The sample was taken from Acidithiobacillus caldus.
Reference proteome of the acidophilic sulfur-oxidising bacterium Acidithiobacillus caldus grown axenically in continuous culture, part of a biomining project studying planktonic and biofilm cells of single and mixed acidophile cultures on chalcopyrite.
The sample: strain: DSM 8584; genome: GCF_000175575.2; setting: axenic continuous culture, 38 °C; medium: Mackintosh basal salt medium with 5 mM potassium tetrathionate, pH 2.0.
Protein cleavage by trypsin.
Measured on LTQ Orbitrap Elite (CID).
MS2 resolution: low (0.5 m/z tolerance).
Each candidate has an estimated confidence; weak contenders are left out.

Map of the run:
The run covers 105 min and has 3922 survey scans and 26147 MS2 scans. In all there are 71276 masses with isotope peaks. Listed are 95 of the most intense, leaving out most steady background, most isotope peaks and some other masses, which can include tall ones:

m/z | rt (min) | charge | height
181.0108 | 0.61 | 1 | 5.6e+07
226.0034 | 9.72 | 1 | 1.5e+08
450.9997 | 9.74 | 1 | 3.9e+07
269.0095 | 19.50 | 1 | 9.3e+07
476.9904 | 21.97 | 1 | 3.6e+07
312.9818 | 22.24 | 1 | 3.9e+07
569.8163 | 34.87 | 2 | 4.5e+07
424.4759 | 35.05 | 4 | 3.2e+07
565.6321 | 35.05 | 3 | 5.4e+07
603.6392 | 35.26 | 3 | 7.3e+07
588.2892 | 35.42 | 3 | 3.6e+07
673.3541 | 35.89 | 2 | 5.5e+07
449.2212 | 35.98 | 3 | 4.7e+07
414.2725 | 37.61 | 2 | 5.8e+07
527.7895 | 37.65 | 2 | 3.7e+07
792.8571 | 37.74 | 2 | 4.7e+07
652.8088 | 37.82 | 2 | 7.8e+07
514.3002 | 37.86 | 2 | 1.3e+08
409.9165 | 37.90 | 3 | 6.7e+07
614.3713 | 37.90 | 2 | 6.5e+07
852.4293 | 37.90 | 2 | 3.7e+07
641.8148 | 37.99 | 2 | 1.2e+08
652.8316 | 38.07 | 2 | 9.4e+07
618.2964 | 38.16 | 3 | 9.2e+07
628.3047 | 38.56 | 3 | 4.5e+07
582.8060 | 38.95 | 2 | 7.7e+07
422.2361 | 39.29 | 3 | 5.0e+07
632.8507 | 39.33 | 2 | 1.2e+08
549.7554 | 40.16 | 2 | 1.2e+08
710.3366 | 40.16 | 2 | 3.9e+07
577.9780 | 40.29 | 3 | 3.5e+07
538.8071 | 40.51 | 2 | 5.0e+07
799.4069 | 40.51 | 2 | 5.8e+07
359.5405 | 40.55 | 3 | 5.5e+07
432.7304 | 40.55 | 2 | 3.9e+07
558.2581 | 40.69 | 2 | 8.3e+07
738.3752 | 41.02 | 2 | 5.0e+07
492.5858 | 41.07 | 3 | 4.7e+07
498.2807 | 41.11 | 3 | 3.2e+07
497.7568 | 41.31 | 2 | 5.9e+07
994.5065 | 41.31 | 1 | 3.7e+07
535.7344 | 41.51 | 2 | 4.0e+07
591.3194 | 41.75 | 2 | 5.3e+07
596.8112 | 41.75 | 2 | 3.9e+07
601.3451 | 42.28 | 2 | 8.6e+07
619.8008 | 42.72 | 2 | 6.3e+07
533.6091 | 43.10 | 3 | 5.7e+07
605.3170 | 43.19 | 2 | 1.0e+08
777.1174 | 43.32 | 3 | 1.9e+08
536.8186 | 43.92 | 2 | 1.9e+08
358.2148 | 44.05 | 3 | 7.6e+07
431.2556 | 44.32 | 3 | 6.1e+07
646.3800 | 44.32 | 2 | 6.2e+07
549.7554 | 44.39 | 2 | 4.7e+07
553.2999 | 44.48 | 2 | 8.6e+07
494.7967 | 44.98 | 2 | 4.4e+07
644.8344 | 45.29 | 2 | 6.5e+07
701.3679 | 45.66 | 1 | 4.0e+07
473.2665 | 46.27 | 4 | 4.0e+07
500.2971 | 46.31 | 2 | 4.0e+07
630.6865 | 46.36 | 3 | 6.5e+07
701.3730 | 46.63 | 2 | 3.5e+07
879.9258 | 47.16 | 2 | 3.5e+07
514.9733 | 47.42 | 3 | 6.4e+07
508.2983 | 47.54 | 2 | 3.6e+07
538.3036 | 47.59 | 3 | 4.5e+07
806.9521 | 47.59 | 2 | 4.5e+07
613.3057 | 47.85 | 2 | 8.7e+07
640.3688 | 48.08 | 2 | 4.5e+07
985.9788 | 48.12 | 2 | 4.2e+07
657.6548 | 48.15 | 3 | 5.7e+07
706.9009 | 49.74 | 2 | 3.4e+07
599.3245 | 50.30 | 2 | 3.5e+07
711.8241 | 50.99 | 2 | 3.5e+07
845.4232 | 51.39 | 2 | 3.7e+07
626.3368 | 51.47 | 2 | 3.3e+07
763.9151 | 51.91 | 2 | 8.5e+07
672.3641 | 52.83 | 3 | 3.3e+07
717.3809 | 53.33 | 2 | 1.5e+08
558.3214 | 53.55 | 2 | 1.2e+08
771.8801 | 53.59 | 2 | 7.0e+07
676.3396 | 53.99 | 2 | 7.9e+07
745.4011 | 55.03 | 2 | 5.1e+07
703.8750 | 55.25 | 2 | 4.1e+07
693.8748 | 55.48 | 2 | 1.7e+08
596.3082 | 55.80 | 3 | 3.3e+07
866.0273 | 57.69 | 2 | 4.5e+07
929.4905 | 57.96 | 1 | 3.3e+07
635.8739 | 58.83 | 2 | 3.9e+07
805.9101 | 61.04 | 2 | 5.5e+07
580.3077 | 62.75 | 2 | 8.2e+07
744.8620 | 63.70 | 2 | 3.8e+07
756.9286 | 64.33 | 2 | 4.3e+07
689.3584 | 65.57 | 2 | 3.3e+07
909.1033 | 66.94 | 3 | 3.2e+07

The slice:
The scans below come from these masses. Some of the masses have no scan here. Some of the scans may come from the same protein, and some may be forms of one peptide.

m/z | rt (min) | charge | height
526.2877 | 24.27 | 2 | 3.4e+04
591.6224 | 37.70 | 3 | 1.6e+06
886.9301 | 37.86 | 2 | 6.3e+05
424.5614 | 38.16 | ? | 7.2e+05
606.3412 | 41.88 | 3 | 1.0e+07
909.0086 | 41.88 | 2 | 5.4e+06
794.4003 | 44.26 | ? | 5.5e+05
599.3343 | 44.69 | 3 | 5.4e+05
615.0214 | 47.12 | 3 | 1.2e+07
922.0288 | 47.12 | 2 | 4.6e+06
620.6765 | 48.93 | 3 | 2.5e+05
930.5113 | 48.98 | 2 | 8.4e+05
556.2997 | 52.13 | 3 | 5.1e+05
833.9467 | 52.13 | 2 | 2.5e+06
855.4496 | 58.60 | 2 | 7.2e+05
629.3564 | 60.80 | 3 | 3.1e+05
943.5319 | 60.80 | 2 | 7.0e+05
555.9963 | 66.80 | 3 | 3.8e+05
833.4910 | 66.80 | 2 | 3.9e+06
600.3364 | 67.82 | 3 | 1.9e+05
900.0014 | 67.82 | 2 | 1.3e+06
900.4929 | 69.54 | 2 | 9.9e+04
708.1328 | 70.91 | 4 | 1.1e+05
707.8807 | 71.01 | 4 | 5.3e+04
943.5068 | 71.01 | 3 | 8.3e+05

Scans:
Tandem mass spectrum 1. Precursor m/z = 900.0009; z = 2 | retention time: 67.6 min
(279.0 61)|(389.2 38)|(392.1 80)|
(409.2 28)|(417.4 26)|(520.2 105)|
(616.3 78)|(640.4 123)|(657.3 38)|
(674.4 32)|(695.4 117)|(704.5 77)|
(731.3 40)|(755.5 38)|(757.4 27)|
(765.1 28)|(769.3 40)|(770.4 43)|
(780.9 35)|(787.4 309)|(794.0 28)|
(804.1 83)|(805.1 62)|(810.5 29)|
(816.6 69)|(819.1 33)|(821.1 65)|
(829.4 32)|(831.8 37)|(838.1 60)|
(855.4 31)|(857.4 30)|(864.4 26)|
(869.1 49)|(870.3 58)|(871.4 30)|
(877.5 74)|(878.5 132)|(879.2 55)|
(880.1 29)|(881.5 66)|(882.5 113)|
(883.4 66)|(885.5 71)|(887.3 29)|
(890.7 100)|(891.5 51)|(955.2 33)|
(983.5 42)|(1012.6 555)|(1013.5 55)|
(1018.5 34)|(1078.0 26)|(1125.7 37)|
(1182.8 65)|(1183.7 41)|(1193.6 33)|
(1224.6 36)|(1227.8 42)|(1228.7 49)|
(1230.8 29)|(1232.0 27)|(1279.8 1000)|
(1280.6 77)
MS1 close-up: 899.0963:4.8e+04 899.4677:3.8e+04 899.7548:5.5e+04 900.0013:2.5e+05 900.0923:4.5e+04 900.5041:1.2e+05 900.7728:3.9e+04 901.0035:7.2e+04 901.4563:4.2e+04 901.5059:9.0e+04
Marked peaks: 616.3 is y_5, 816.6 is y_7 +TV, 1012.6 is y_9 +PV, 1125.7 is y_10 +L, 1182.8 is y_11 +G, 1279.8 is y_12 +P, 640.4 is y_12 2+, 704.5 is y_13 2+ +Q, 279.0 is b_2 +MF, 392.1 is b_3 +I, 520.2 is b_4 +Q, 674.4 is b_6 +PG, 787.4 is b_7 +L, 983.5 is b_9 +PV, 1183.7 is b_11 +TV, 695.4 is y_13-H2O 2+, 657.3 is b_6-NH3, 769.3 is b_7-H2O, 770.4 is b_7-NH3, 890.7 is precursor-H2O 2+, 1013.5 is y_9 iso1, 1280.6 is y_12 iso1
Call: MFIQPGLPVTVAQLER (very strong)

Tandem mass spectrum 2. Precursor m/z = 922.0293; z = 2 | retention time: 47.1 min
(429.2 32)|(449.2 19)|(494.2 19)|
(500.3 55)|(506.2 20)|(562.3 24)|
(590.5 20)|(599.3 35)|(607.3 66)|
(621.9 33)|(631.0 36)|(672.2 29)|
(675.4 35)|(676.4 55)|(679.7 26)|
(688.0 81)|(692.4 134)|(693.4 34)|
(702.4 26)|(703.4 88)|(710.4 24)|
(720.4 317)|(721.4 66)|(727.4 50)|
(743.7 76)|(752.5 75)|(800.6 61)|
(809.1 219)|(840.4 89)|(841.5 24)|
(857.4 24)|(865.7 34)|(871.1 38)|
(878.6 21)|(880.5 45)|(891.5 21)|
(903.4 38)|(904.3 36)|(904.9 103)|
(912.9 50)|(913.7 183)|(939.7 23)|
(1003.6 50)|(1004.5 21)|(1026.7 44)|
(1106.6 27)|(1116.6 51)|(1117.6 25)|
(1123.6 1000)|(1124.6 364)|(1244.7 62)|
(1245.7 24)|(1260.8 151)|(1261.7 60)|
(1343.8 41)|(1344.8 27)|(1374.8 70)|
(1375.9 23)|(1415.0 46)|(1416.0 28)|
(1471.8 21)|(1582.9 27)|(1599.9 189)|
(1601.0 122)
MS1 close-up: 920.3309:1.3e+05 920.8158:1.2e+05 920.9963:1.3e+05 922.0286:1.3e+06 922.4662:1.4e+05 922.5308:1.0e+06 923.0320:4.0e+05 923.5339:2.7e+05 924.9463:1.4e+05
Marked peaks: 429.2 is y_4, 500.3 is y_5 +A, 599.3 is y_6 +V, 727.4 is y_7 +Q, 840.4 is y_8 +L, 939.7 is y_9 +V, 1026.7 is y_10 +S, 1123.6 is y_11 +P, 562.3 is y_11 2+, 1260.8 is y_12 +H, 631.0 is y_12 2+, 1374.8 is y_13 +N, 688.0 is y_13 2+, 752.5 is y_14 2+ +E, 809.1 is y_15 2+ +I, 865.7 is y_16 2+ +L, 720.4 is b_6, 1003.6 is b_9 +PSV, 1116.6 is b_10 +L, 1244.7 is b_11 +Q, 1343.8 is b_12 +V, 1471.8 is b_14 +AG, 1599.9 is b_15 +Q, 710.4 is y_7-NH3, 1106.6 is y_11-NH3, 702.4 is b_6-H2O, 703.4 is b_6-NH3, 1582.9 is b_15-NH3, 692.4 is a_6, 721.4 is b_6 iso1, 841.5 is y_8 iso1, 1004.5 is b_9 iso1, 1117.6 is b_10 iso1, 1124.6 is y_11 iso1, 1245.7 is b_11 iso1, 1261.7 is y_12 iso1, 1344.8 is b_12 iso1, 1375.9 is y_13 iso1, 1601.0 is b_15 iso1
Call: ILIENHPSVLQVAGQPK (very strong)

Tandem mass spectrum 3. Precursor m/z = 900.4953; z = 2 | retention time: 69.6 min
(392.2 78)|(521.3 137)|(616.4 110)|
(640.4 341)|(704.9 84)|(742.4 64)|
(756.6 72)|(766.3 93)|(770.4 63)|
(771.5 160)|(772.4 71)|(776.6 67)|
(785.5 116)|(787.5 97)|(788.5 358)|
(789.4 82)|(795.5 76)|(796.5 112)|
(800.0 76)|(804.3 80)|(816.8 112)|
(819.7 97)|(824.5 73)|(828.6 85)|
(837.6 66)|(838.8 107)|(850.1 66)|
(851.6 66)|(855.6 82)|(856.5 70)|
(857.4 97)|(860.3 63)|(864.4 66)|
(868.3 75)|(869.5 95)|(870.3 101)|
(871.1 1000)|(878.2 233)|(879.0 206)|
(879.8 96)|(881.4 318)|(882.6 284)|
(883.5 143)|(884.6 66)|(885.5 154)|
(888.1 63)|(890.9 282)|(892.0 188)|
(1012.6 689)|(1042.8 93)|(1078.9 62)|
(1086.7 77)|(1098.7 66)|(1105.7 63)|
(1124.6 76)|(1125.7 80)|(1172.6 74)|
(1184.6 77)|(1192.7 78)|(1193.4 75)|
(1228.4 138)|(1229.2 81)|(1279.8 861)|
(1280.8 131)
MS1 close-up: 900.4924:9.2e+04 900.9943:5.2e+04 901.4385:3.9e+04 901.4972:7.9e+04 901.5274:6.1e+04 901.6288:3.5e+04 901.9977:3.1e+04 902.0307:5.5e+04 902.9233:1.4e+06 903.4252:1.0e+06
Compared with scan 1, the neutral mass is about 0.99 Da heavier. The peaks in common include that scan's b_3, y_5, y_9, y_10, y_12, y_12 2+ and y_13 2+.
Marked peaks: 616.4 is y_5, 1012.6 is y_9, 1125.7 is y_10 +L, 1279.8 is y_12 +PG, 640.4 is y_12 2+, 704.9 is y_13 2+ +Q[Deamidated], 392.2 is b_3 +MFI, 521.3 is b_4 +Q[Deamidated], 788.5 is b_7 +PGL, 885.5 is b_8 +P, 1184.6 is b_11 +VTV, 770.4 is b_7-H2O, 771.5 is b_7-NH3, 772.4 is b_7-NH3 iso1, 789.4 is b_7 iso1, 1280.8 is y_12 iso1
Call: MFIQ[Deamidated]PGLPVTVAQLER (strong)

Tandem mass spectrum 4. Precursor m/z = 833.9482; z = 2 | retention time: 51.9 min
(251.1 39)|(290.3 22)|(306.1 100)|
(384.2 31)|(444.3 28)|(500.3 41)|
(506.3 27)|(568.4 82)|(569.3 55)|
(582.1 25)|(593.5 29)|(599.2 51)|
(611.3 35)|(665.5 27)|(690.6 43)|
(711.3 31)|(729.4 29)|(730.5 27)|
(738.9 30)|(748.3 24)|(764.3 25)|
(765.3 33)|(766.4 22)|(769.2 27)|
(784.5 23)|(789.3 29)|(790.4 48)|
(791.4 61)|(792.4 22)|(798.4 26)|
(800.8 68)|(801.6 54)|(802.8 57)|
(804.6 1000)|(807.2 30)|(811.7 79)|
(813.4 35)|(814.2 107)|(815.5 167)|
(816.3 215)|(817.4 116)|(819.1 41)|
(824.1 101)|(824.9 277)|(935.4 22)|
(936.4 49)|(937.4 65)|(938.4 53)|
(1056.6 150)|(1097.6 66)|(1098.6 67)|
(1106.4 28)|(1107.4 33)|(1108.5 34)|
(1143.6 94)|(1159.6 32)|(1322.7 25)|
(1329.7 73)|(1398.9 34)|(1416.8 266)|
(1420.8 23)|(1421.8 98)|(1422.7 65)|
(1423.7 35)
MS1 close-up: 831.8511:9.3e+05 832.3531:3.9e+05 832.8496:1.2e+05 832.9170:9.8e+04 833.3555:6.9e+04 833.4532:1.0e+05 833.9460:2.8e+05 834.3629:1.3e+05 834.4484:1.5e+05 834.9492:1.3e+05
Marked peaks: 729.4 is y_7, 1056.6 is y_10 +PET, 1143.6 is y_11 +S, 1329.7 is y_12 +W, 665.5 is y_12 2+, 1416.8 is y_13 +S, 251.1 is b_2 +HL, 611.3 is b_5 +SWS, 938.4 is b_8 +PET, 1322.7 is b_12, 1423.7 is b_13 +T, 813.4 is y_8-NH3, 506.3 is b_4-H2O, 824.9 is precursor-H2O 2+
Call: HLSWSPETLAVTTPK (very strong)

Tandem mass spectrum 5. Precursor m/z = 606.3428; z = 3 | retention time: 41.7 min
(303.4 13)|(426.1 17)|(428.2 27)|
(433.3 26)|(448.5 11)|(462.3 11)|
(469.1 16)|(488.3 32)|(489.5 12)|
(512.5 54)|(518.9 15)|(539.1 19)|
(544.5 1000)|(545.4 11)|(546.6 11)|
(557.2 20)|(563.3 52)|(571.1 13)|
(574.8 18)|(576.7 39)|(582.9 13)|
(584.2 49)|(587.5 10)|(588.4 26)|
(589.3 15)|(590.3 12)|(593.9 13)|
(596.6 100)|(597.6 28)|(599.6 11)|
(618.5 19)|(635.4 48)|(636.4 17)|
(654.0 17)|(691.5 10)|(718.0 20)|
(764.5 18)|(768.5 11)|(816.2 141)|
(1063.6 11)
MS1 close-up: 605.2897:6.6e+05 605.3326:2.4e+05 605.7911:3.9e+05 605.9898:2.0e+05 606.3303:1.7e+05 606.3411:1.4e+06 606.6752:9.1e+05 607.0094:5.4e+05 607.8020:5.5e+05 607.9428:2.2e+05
Marked peaks: 488.3 is y_4, 718.0 is y_14 2+, 816.2 is y_16 2+ +PV, 544.5 is y_16 3+, 635.4 is b_7-H2O, 489.5 is y_4 iso1, 636.4 is b_7-H2O iso1
Call: SVPVQAAQSVHPAGLVTR (very strong)

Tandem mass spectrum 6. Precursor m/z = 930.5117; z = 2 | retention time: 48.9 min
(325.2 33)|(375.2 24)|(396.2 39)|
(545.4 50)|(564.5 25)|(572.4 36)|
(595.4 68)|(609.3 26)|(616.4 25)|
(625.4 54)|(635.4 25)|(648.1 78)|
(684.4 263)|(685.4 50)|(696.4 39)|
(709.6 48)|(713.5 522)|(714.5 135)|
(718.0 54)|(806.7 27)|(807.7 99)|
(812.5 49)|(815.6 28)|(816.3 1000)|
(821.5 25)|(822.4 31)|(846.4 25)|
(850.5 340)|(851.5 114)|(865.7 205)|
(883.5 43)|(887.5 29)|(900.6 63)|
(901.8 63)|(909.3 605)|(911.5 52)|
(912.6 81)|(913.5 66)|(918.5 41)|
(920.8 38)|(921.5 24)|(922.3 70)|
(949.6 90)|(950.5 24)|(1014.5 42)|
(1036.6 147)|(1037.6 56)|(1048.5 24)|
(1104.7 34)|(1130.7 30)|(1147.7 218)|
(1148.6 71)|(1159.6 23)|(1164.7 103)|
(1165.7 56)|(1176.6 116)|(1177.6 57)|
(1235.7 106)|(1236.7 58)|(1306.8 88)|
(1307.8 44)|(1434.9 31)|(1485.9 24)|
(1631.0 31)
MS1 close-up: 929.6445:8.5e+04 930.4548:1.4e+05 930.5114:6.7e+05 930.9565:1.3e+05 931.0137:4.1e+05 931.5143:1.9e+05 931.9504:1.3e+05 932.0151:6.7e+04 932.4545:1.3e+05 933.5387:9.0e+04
Marked peaks: 375.2 is y_3 +VTR, 545.4 is y_5 +GL, 616.4 is y_6 +A, 713.5 is y_7 +P, 850.5 is y_8 +H, 949.6 is y_9 +V, 1036.6 is y_10 +S, 1164.7 is y_11 +Q, 1235.7 is y_12 +A, 1306.8 is y_13 +A, 1434.9 is y_14 +Q, 718.0 is y_14 2+, 1631.0 is y_16 +PV, 816.3 is y_16 2+, 865.7 is y_17 2+ +V, 625.4 is b_6, 911.5 is b_9 +AQS, 1485.9 is b_15, 1130.7 is b_11-NH3, 883.5 is a_9, 1147.7 is b_11 or y_11-NH3, 921.5 is precursor-H2O 2+, 714.5 is y_7 iso1, 851.5 is y_8 iso1, 950.5 is y_9 iso1, 1037.6 is y_10 iso1, 1165.7 is y_11 iso1, 1236.7 is y_12 iso1, 1307.8 is y_13 iso1
Call: [Carbamyl]-SVPVQAAQSVHPAGLVTR (strong)

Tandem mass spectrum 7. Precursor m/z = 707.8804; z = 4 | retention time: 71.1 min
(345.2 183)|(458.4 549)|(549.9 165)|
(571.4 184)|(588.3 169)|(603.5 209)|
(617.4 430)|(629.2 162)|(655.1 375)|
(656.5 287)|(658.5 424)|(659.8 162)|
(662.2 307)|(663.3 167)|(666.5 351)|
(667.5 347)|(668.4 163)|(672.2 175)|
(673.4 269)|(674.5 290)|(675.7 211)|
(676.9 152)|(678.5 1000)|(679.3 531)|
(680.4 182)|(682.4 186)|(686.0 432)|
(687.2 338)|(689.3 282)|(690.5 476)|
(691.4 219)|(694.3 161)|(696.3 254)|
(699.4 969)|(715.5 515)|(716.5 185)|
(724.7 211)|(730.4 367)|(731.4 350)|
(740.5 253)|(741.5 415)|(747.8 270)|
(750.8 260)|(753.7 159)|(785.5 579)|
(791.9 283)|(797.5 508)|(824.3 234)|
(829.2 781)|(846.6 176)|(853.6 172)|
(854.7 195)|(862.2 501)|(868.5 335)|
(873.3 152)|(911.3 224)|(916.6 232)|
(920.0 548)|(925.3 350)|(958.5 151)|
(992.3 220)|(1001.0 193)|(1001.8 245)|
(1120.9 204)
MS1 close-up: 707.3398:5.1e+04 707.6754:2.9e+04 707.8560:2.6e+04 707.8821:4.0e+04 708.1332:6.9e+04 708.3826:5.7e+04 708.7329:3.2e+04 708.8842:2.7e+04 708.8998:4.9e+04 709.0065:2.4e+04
Marked peaks: 345.2 is y_3 +VAR, 458.4 is y_4 +I, 571.4 is y_5 +L, 658.5 is y_6 +S, 715.5 is y_7 +G, 797.5 is b_8, 868.5 is b_9 +A, 1001.0 is b_20 2+, 846.6 is b_17-H2O 2+, 716.5 is y_7 iso1
Call: LLTAGPFPAVDRDDPGSAGYLGSLIVAR (strong)

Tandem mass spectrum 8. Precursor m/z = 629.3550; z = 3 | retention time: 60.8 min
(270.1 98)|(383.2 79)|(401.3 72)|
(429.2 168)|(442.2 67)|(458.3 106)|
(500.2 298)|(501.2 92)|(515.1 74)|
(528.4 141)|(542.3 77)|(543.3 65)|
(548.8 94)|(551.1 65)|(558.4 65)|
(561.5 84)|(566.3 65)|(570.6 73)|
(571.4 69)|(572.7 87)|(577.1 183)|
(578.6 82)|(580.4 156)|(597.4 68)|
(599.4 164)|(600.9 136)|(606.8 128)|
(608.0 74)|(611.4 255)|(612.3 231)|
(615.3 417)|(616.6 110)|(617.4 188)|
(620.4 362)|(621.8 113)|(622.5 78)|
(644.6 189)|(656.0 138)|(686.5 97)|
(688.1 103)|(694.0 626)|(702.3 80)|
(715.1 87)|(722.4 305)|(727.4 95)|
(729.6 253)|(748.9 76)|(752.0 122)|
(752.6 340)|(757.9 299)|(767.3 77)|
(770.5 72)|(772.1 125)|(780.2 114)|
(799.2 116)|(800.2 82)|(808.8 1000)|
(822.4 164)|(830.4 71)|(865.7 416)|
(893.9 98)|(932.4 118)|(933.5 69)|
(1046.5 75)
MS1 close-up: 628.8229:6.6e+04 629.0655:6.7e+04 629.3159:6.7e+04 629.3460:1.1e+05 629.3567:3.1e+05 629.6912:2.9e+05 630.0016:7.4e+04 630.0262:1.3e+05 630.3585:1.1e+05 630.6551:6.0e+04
Against scan 2, the neutral mass is about 43.00 Da heavier. The peaks in common include that scan's y_4, y_5, y_6, y_7, y_13 2+, y_14 2+, y_15 2+ and y_16 2+. Shifted by that mass: scan 2's b_9 to 1046.5.
Marked peaks: 429.2 is y_4, 500.2 is y_5 +A, 599.4 is y_6 +V, 727.4 is y_7 +Q, 688.1 is y_13 2+, 752.6 is y_14 2+ +E, 808.8 is y_15 2+ +I, 865.7 is y_16 2+ +L, 270.1 is b_2 +[Carbamyl]-IL, 383.2 is b_3 +I, 1046.5 is b_9, 580.4 is b_10 2+ +L, 644.6 is b_11 2+ +Q, 694.0 is b_12 2+ +V, 729.6 is b_13 2+ +A, 757.9 is b_14 2+ +G, 822.4 is b_15 2+ +Q, 748.9 is b_14-H2O 2+, 501.2 is y_5 iso1
Call: [Carbamyl]-ILIENHPSVLQVAGQPK (strong)

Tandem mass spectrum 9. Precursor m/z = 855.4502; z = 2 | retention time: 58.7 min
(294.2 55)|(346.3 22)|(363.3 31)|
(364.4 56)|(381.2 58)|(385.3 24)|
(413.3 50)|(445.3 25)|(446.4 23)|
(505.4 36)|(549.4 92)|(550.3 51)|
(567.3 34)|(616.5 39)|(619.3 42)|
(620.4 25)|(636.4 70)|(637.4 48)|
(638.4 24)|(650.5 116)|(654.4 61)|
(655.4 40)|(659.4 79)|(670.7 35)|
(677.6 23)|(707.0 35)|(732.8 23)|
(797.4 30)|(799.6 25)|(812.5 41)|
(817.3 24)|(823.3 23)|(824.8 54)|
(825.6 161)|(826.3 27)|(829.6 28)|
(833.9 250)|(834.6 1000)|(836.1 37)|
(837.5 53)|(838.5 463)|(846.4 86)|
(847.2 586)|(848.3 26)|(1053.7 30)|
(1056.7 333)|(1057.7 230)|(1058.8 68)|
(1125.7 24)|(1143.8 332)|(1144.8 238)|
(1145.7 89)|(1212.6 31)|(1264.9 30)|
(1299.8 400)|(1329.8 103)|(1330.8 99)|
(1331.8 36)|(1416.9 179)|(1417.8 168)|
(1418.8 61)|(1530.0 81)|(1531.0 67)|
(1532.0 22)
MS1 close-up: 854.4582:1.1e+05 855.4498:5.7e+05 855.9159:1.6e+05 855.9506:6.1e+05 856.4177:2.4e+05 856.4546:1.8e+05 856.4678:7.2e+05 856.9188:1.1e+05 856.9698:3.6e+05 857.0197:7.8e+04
Relative to scan 4, the neutral mass is about 43.00 Da heavier. Recurring here: that scan's y_10, y_11, y_12 and y_13. Shifted by that mass: scan 4's b_2 to 294.2, b_5 to 654.4.
Marked peaks: 446.4 is y_4, 616.5 is y_6 +AV, 1056.7 is y_10, 1143.8 is y_11 +S, 1329.8 is y_12 +W, 1416.9 is y_13 +S, 1530.0 is y_14 +L, 294.2 is b_2 +[Carbamyl]-HL, 381.2 is b_3 +S, 567.3 is b_4 +W, 654.4 is b_5 +S, 1264.9 is b_11, 1125.7 is y_11-H2O, 363.3 is b_3-H2O, 549.4 is b_4-H2O, 636.4 is b_5-H2O, 846.4 is precursor-H2O 2+, 1057.7 is y_10 iso1, 1144.8 is y_11 iso1, 1330.8 is y_12 iso1, 1417.8 is y_13 iso1, 1531.0 is y_14 iso1
Call: [Carbamyl]-HLSWSPETLAVTTPK (strong)

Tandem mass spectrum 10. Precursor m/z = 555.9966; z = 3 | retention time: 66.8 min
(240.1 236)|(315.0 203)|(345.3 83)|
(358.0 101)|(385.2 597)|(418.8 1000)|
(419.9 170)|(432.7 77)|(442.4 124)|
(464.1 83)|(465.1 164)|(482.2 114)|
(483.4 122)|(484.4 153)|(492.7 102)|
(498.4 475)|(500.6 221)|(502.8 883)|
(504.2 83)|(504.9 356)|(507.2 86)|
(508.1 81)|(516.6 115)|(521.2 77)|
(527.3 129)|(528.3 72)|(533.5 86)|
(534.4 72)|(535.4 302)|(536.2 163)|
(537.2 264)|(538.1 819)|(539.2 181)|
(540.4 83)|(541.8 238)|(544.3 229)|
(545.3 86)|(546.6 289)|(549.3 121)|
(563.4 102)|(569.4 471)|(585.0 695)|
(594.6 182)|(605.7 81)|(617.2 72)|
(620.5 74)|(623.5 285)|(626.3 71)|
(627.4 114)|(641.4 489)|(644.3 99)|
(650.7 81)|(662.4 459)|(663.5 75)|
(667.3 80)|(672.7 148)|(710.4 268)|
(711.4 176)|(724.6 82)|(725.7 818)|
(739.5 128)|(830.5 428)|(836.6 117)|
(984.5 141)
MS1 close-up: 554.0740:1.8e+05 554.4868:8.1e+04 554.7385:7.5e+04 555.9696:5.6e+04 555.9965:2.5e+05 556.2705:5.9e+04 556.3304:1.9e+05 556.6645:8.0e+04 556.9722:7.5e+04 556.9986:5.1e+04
Marked peaks: 385.2 is y_3 +PIR, 498.4 is y_4 +L, 569.4 is y_5 +A, 739.5 is y_7 +GL, 836.6 is y_8 +P, 418.8 is y_8 2+, 502.8 is y_10 2+ +PA, 626.3 is y_12 2+ +FV, 563.4 is b_5, 662.4 is b_6 +V, 830.5 is b_8 +PA, 984.5 is b_10 +PG, 492.7 is b_10 2+, 549.3 is b_11 2+ +L, 585.0 is b_12 2+ +A, 641.4 is b_13 2+ +L, 644.3 is b_6-H2O, 663.5 is b_6 iso1
Call: LSSQFVPAPGLALPIR (very strong)

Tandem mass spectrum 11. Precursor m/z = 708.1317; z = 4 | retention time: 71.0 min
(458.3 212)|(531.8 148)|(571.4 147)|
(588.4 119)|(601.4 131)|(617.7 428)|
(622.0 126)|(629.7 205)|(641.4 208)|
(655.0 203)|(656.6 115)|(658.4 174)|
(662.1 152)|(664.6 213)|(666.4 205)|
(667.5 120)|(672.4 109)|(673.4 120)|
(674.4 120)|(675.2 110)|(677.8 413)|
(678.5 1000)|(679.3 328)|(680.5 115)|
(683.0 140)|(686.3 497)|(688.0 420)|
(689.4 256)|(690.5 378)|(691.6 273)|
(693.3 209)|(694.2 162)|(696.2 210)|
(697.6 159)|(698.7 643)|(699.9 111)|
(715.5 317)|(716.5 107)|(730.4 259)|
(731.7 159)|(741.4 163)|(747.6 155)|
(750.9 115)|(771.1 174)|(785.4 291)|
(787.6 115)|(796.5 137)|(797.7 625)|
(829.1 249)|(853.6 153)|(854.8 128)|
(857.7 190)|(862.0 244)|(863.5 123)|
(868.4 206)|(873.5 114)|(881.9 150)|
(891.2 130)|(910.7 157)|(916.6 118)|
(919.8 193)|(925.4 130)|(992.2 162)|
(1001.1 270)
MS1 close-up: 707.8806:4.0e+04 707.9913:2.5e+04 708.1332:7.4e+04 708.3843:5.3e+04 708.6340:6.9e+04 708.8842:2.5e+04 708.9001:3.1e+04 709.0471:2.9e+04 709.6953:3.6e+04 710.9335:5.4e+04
Marked peaks: 458.3 is y_4, 571.4 is y_5 +L, 658.4 is y_6 +S, 715.5 is y_7 +G, 678.5 is y_20 3+, 797.7 is b_8, 677.8 is b_13 2+, 891.2 is b_18 2+, 1001.1 is b_20 2+ +GY, 716.5 is y_7 iso1
Call: LLTAGPFPAVDRDDPGSAGYLGSLIVAR via the M+1 peak (moderate)

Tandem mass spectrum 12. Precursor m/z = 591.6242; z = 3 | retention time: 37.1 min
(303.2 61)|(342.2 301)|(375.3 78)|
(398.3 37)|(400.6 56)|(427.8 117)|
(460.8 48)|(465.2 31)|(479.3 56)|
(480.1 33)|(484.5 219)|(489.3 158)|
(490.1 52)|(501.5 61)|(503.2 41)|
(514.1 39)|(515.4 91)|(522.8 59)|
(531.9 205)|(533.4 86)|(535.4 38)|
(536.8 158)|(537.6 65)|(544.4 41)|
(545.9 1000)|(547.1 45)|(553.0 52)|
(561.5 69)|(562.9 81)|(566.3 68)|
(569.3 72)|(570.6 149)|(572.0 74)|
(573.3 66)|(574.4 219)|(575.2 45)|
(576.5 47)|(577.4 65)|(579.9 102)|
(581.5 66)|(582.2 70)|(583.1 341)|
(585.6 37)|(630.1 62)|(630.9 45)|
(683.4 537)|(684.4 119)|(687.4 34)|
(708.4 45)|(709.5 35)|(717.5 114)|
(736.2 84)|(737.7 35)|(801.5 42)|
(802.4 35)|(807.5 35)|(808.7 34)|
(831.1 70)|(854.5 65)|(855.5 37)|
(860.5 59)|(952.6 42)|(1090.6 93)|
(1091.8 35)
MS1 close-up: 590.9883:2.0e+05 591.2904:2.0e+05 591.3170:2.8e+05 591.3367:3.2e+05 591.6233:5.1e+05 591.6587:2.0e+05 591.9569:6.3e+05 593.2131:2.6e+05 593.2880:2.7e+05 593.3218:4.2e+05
Marked peaks: 303.2 is y_2 +QR, 515.4 is y_4 +PD, 683.4 is y_6 +PA, 342.2 is y_6 2+, 533.4 is y_10 2+, 708.4 is b_6, 460.8 is b_8 2+ +PD, 489.3 is b_9 2+ +G, 1090.6 is b_10 +L, 545.9 is b_10 2+, 630.1 is b_12 2+ +PA, 736.2 is b_14 2+ +PD, 536.8 is b_10-H2O 2+, 684.4 is y_6 iso1, 1091.8 is b_10 iso1
Call: HTHFANPDGLPAPDQR (very strong)

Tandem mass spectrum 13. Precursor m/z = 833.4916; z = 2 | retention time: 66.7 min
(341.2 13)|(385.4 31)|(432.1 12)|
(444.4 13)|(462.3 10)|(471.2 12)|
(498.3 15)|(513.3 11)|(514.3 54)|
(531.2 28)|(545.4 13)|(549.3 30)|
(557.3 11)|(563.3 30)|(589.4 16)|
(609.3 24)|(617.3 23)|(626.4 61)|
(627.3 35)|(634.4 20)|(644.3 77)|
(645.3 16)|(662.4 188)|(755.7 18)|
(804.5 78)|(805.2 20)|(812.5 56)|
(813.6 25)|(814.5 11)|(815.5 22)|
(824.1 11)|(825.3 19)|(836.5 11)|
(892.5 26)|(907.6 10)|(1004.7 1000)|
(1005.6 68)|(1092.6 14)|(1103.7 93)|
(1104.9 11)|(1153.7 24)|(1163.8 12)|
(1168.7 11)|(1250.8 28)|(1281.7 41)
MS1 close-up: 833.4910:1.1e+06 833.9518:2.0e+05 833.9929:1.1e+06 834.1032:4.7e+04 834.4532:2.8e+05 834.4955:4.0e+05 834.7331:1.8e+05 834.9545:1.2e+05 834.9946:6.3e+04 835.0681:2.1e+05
Same neutral mass as scan 10, in a different charge state and at about the same time. Recurring here: scan 10's b_5, b_6, y_3 and y_12 2+.
Marked peaks: 385.4 is y_3 +PIR, 1004.7 is y_10, 1103.7 is y_11 +V, 1250.8 is y_12 +F, 626.4 is y_12 2+, 563.3 is b_5, 662.4 is b_6 +V, 1168.7 is b_12, 1281.7 is b_13 +L, 644.3 is b_6-H2O, 812.5 is b_8-H2O, 813.6 is b_8-H2O iso1, 1005.6 is y_10 iso1
Call: LSSQFVPAPGLALPIR (strong)

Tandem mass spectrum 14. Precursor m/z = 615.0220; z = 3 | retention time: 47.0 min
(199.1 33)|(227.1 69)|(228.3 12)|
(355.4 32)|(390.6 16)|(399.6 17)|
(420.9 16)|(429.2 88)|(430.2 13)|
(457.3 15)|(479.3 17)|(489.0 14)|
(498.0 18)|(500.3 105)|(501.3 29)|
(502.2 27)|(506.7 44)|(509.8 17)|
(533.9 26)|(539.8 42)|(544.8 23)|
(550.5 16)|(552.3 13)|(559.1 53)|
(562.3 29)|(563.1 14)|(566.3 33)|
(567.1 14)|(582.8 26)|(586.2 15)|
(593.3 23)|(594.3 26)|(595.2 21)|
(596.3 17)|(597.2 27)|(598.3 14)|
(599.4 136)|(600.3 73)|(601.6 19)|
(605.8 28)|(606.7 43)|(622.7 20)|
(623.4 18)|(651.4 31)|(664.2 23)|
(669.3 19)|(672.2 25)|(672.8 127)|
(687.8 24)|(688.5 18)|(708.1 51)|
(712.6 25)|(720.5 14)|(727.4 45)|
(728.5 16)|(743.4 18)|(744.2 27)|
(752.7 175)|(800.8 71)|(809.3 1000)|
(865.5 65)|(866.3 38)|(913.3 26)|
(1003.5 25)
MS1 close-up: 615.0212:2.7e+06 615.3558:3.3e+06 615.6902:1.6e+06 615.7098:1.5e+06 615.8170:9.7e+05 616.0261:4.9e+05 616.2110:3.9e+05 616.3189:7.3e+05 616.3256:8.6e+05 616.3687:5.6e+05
Same neutral mass as scan 2, at another charge and at about the same time. The peaks in common include scan 2's y_5, y_6, y_7, y_11 2+, y_13 2+, y_14 2+, y_15 2+ and y_16 2+.
Marked peaks: 429.2 is y_4, 500.3 is y_5 +A, 599.4 is y_6 +V, 727.4 is y_7 +Q, 562.3 is y_11 2+, 687.8 is y_13 2+ +NH, 752.7 is y_14 2+ +E, 809.3 is y_15 2+ +I, 865.5 is y_16 2+ +L, 1003.5 is b_9, 672.8 is b_12 2+ +LQV, 708.1 is b_13 2+ +A, 566.3 is b_5-NH3, 199.1 is a_2, 430.2 is y_4 iso1, 501.3 is y_5 iso1, 567.1 is b_5-NH3 iso1, 728.5 is y_7 iso1
Call: ILIENHPSVLQVAGQPK (very strong)

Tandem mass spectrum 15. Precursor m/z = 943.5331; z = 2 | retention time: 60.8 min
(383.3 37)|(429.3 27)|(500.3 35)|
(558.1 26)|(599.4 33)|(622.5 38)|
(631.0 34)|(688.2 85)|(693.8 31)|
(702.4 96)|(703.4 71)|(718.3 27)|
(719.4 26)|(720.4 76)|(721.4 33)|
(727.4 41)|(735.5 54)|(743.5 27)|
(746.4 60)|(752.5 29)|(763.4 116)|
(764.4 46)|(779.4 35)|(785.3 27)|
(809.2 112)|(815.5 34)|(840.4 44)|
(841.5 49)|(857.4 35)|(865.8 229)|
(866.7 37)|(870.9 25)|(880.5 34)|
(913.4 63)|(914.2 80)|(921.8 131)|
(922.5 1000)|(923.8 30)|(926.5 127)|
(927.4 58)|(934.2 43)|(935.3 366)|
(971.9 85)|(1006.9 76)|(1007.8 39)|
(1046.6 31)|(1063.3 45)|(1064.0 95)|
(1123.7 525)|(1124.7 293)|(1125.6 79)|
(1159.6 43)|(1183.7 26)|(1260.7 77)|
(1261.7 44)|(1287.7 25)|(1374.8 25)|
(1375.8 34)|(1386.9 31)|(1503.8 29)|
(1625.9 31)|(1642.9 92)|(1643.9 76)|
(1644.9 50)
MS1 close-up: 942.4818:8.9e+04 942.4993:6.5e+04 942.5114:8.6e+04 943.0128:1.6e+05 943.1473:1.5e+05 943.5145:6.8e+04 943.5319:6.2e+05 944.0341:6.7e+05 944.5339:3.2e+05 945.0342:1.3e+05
The same neutral mass as scan 8, at another charge and at about the same time. Recurring here: scan 8's y_4, y_5, y_6, y_7, y_13 2+, y_14 2+, y_15 2+ and y_16 2+.
Marked peaks: 429.3 is y_4, 500.3 is y_5 +A, 599.4 is y_6 +V, 727.4 is y_7 +Q, 840.4 is y_8 +L, 1123.7 is y_11 +PSV, 1260.7 is y_12 +H, 631.0 is y_12 2+, 1374.8 is y_13 +N, 688.2 is y_13 2+, 1503.8 is y_14 +E, 752.5 is y_14 2+, 809.2 is y_15 2+ +I, 865.8 is y_16 2+ +L, 383.3 is b_3 +[Carbamyl]-ILI, 763.4 is b_6 +ENH, 1046.6 is b_9 +PSV, 1159.6 is b_10 +L, 1287.7 is b_11 +Q, 1386.9 is b_12 +V, 1642.9 is b_15 +AGQ, 922.5 is y_9-NH3, 746.4 is b_6-NH3, 1625.9 is b_15-NH3, 735.5 is a_6, 764.4 is b_6 iso1, 1124.7 is y_11 iso1, 1261.7 is y_12 iso1, 1643.9 is b_15 iso1
Call: [Carbamyl]-ILIENHPSVLQVAGQPK (strong)

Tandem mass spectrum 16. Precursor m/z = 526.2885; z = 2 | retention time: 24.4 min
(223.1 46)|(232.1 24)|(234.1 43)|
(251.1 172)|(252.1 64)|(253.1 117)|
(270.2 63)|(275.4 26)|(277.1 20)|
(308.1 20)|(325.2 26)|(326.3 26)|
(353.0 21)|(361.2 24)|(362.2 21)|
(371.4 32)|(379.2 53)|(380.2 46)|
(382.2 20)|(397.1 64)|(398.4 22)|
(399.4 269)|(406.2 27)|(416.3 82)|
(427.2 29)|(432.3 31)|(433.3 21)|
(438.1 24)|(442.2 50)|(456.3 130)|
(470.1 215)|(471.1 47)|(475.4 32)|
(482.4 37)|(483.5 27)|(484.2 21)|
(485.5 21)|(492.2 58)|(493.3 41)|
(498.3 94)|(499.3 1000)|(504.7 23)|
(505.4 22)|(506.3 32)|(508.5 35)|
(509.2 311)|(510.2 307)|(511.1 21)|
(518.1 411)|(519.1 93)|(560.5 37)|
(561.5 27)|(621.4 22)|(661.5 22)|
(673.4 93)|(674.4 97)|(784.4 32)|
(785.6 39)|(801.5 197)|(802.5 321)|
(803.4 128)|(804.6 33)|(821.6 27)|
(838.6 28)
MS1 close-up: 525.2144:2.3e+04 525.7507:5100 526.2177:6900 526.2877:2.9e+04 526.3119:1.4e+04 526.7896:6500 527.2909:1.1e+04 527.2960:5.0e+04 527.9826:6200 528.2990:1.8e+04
Marked peaks: 232.1 is y_2 +GR, 432.3 is y_4 +AE, 801.5 is y_7 +QLQ, 470.1 is y_8 2+ +H, 251.1 is b_2 +LH, 379.2 is b_3 +Q, 492.2 is b_4 +L, 784.4 is y_7-NH3, 475.4 is b_4-NH3, 674.4 is b_6-NH3, 802.5 is b_7-H2O, 223.1 is a_2, 673.4 is y_6 or b_6-H2O
Call: LHQLQAEGR (very strong)

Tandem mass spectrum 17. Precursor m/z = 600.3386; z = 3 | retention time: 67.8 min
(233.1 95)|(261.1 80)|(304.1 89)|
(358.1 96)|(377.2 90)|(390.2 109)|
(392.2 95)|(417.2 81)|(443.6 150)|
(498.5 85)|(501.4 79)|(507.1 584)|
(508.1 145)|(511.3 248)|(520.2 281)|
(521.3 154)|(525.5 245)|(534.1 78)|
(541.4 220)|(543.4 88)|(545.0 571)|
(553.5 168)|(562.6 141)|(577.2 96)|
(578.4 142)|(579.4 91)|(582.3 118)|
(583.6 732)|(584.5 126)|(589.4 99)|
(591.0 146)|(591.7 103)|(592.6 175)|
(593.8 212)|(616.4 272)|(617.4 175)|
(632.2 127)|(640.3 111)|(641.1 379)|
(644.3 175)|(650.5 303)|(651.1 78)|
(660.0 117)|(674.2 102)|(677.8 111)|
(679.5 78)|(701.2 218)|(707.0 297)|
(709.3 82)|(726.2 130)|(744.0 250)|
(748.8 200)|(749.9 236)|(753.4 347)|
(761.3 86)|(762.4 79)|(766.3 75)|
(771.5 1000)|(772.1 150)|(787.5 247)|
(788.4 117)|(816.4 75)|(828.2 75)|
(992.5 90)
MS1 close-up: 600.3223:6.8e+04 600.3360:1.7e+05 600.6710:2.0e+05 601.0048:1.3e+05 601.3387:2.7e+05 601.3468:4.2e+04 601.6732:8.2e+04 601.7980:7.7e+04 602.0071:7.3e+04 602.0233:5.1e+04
The same neutral mass as scan 1, in a different charge state and at about the same time. The peaks in common include that scan's b_3, b_4, b_7, y_5 and y_7.
Marked peaks: 304.1 is y_2 +ER, 417.2 is y_3 +L, 616.4 is y_5 +AQ, 816.4 is y_7 +TV, 507.1 is y_9 2+ +PV, 761.3 is y_14 2+, 392.2 is b_3 +MFI, 520.2 is b_4 +Q, 787.5 is b_7 +PGL, 592.6 is b_11 2+, 261.1 is b_2-H2O, 534.1 is b_10-H2O 2+, 583.6 is b_11-H2O 2+, 788.4 is b_7 iso1
Call: MFIQPGLPVTVAQLER (very strong)

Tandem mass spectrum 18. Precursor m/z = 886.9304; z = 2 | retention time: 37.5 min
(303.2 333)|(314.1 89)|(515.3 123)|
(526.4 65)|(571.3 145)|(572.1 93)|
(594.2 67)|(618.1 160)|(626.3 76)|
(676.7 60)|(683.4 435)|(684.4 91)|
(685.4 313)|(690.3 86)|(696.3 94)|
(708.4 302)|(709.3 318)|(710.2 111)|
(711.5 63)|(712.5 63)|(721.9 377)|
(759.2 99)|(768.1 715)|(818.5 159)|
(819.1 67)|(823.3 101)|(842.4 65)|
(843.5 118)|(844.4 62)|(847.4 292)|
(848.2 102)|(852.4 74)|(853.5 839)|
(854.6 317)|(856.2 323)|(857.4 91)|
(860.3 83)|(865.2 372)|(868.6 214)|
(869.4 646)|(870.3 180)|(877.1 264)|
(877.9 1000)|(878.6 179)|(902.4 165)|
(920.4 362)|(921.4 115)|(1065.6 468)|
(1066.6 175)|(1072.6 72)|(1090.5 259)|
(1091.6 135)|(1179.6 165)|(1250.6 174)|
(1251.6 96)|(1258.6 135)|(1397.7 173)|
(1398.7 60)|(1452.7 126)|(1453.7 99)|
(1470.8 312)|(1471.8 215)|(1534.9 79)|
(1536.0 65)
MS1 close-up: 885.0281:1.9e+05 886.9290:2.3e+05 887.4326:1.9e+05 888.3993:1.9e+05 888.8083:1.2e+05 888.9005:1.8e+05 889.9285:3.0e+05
The same neutral mass as scan 12, at another charge and at about the same time. Recurring here: scan 12's b_6, b_10, y_2, y_4 and y_6.
Marked peaks: 303.2 is y_2 +QR, 515.3 is y_4 +PD, 683.4 is y_6 +PA, 853.5 is y_8 +GL, 1065.6 is y_10 +PD, 1179.6 is y_11 +N, 1250.6 is y_12 +A, 1397.7 is y_13 +F, 1534.9 is y_14 +H, 768.1 is y_14 2+, 818.5 is y_15 2+ +T, 708.4 is b_6, 920.4 is b_8 +PD, 1090.5 is b_10 +GL, 1258.6 is b_12 +PA, 1470.8 is b_14 +PD, 690.3 is b_6-H2O, 902.4 is b_8-H2O, 1072.6 is b_10-H2O, 1452.7 is b_14-H2O, 877.9 is precursor-H2O 2+, 684.4 is y_6 iso1, 854.6 is y_8 iso1, 921.4 is b_8 iso1, 1066.6 is y_10 iso1, 1091.6 is b_10 iso1, 1251.6 is y_12 iso1, 1398.7 is y_13 iso1, 1471.8 is b_14 iso1, 1536.0 is y_14 iso1
Call: HTHFANPDGLPAPDQR (very strong)

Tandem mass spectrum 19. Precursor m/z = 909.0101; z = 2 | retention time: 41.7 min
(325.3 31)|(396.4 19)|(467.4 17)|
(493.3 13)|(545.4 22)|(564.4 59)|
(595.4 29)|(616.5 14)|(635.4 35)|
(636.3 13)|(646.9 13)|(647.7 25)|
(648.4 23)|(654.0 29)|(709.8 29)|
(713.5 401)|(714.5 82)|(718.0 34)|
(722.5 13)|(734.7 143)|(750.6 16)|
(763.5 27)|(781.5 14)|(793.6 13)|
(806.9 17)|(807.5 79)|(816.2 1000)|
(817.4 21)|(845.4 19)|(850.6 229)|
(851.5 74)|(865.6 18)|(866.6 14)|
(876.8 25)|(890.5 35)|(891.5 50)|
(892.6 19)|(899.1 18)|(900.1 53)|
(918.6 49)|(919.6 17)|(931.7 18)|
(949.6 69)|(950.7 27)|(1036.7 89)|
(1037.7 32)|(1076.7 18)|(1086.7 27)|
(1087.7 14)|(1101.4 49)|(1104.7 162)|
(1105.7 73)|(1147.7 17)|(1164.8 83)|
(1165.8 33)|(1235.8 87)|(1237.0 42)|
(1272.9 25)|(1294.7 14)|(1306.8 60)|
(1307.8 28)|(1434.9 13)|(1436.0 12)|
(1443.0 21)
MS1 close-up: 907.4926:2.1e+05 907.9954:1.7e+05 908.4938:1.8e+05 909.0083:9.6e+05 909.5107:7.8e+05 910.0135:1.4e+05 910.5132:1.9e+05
Against scan 6, the neutral mass is about 43.00 Da lighter. Shared peaks include that scan's y_7, y_8, y_10, y_11, y_12, y_13, y_14 2+ and y_16 2+.
Marked peaks: 545.4 is y_5, 616.5 is y_6 +A, 713.5 is y_7 +P, 850.6 is y_8 +H, 1036.7 is y_10 +SV, 1164.8 is y_11 +Q, 1235.8 is y_12 +A, 1306.8 is y_13 +A, 654.0 is y_13 2+, 718.0 is y_14 2+ +Q, 816.2 is y_16 2+ +PV, 781.5 is b_8, 1104.7 is b_11 +SVH, 1272.9 is b_13 +PA, 564.4 is b_6-H2O, 635.4 is b_7-H2O, 763.5 is b_8-H2O, 1086.7 is b_11-H2O, 900.1 is precursor-H2O 2+, 714.5 is y_7 iso1, 1037.7 is y_10 iso1, 1105.7 is b_11 iso1, 1165.8 is y_11 iso1, 1237.0 is y_12 iso1, 1307.8 is y_13 iso1
Call: SVPVQAAQSVHPAGLVTR (very strong)

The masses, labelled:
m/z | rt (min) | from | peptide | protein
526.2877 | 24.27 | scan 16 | LHQLQAEGR | YCII-related domain-containing protein (A0A1E7YXB6)
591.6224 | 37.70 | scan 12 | HTHFANPDGLPAPDQR | serine-type D-Ala-D-Ala carboxypeptidase (A0A1E7YZ02)
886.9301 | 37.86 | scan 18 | HTHFANPDGLPAPDQR | serine-type D-Ala-D-Ala carboxypeptidase (A0A1E7YZ02)
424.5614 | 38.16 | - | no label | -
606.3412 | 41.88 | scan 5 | SVPVQAAQSVHPAGLVTR | serine-type D-Ala-D-Ala carboxypeptidase (A0A1E7YZ02)
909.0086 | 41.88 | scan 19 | SVPVQAAQSVHPAGLVTR | serine-type D-Ala-D-Ala carboxypeptidase (A0A1E7YZ02)
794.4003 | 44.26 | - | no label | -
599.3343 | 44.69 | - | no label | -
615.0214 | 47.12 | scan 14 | ILIENHPSVLQVAGQPK | serine-type D-Ala-D-Ala carboxypeptidase (A0A1E7YZ02)
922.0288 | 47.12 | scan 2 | ILIENHPSVLQVAGQPK | serine-type D-Ala-D-Ala carboxypeptidase (A0A1E7YZ02)
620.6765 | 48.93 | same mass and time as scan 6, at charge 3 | [Carbamyl]-SVPVQAAQSVHPAGLVTR | serine-type D-Ala-D-Ala carboxypeptidase (A0A1E7YZ02)
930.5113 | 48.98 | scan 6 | [Carbamyl]-SVPVQAAQSVHPAGLVTR | serine-type D-Ala-D-Ala carboxypeptidase (A0A1E7YZ02)
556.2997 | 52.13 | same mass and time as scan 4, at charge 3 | HLSWSPETLAVTTPK | serine-type D-Ala-D-Ala carboxypeptidase (A0A1E7YZ02)
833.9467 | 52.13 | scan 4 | HLSWSPETLAVTTPK | serine-type D-Ala-D-Ala carboxypeptidase (A0A1E7YZ02)
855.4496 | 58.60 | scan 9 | [Carbamyl]-HLSWSPETLAVTTPK | serine-type D-Ala-D-Ala carboxypeptidase (A0A1E7YZ02)
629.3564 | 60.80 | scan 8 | [Carbamyl]-ILIENHPSVLQVAGQPK | serine-type D-Ala-D-Ala carboxypeptidase (A0A1E7YZ02)
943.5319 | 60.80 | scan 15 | [Carbamyl]-ILIENHPSVLQVAGQPK | serine-type D-Ala-D-Ala carboxypeptidase (A0A1E7YZ02)
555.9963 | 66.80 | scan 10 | LSSQFVPAPGLALPIR | serine-type D-Ala-D-Ala carboxypeptidase (A0A1E7YZ02)
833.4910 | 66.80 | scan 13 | LSSQFVPAPGLALPIR | serine-type D-Ala-D-Ala carboxypeptidase (A0A1E7YZ02)
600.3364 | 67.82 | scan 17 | MFIQPGLPVTVAQLER | serine-type D-Ala-D-Ala carboxypeptidase (A0A1E7YZ02)
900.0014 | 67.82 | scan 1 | MFIQPGLPVTVAQLER | serine-type D-Ala-D-Ala carboxypeptidase (A0A1E7YZ02)
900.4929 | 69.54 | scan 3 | MFIQ[Deamidated]PGLPVTVAQLER | serine-type D-Ala-D-Ala carboxypeptidase (A0A1E7YZ02)
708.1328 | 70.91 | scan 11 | LLTAGPFPAVDRDDPGSAGYLGSLIVAR via the M+1 peak (uncertain) | YCII-related domain-containing protein (A0A1E7YXB6), if the peptide is right
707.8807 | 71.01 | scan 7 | LLTAGPFPAVDRDDPGSAGYLGSLIVAR | YCII-related domain-containing protein (A0A1E7YXB6)
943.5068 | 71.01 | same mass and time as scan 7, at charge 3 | LLTAGPFPAVDRDDPGSAGYLGSLIVAR | YCII-related domain-containing protein (A0A1E7YXB6)

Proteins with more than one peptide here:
- Scans 1, 2, 3, 4, 5, 6, 8, 9, 10, 12, 13, 14, 15, 17, 18 and 19: 6 peptides of serine-type D-Ala-D-Ala carboxypeptidase (BAE30_04520, A0A1E7YZ02). These scans cover residues 109-124, 164-179, 191-207, 298-312, 326-341 and 360-377 of its 386 residues.
- Scans 7 and 16: 2 peptides of YCII-related domain-containing protein (BAE27_12725, A0A1E7YXB6). These scans cover residues 28-64 of its 99 residues. Scan 11 may belong here too.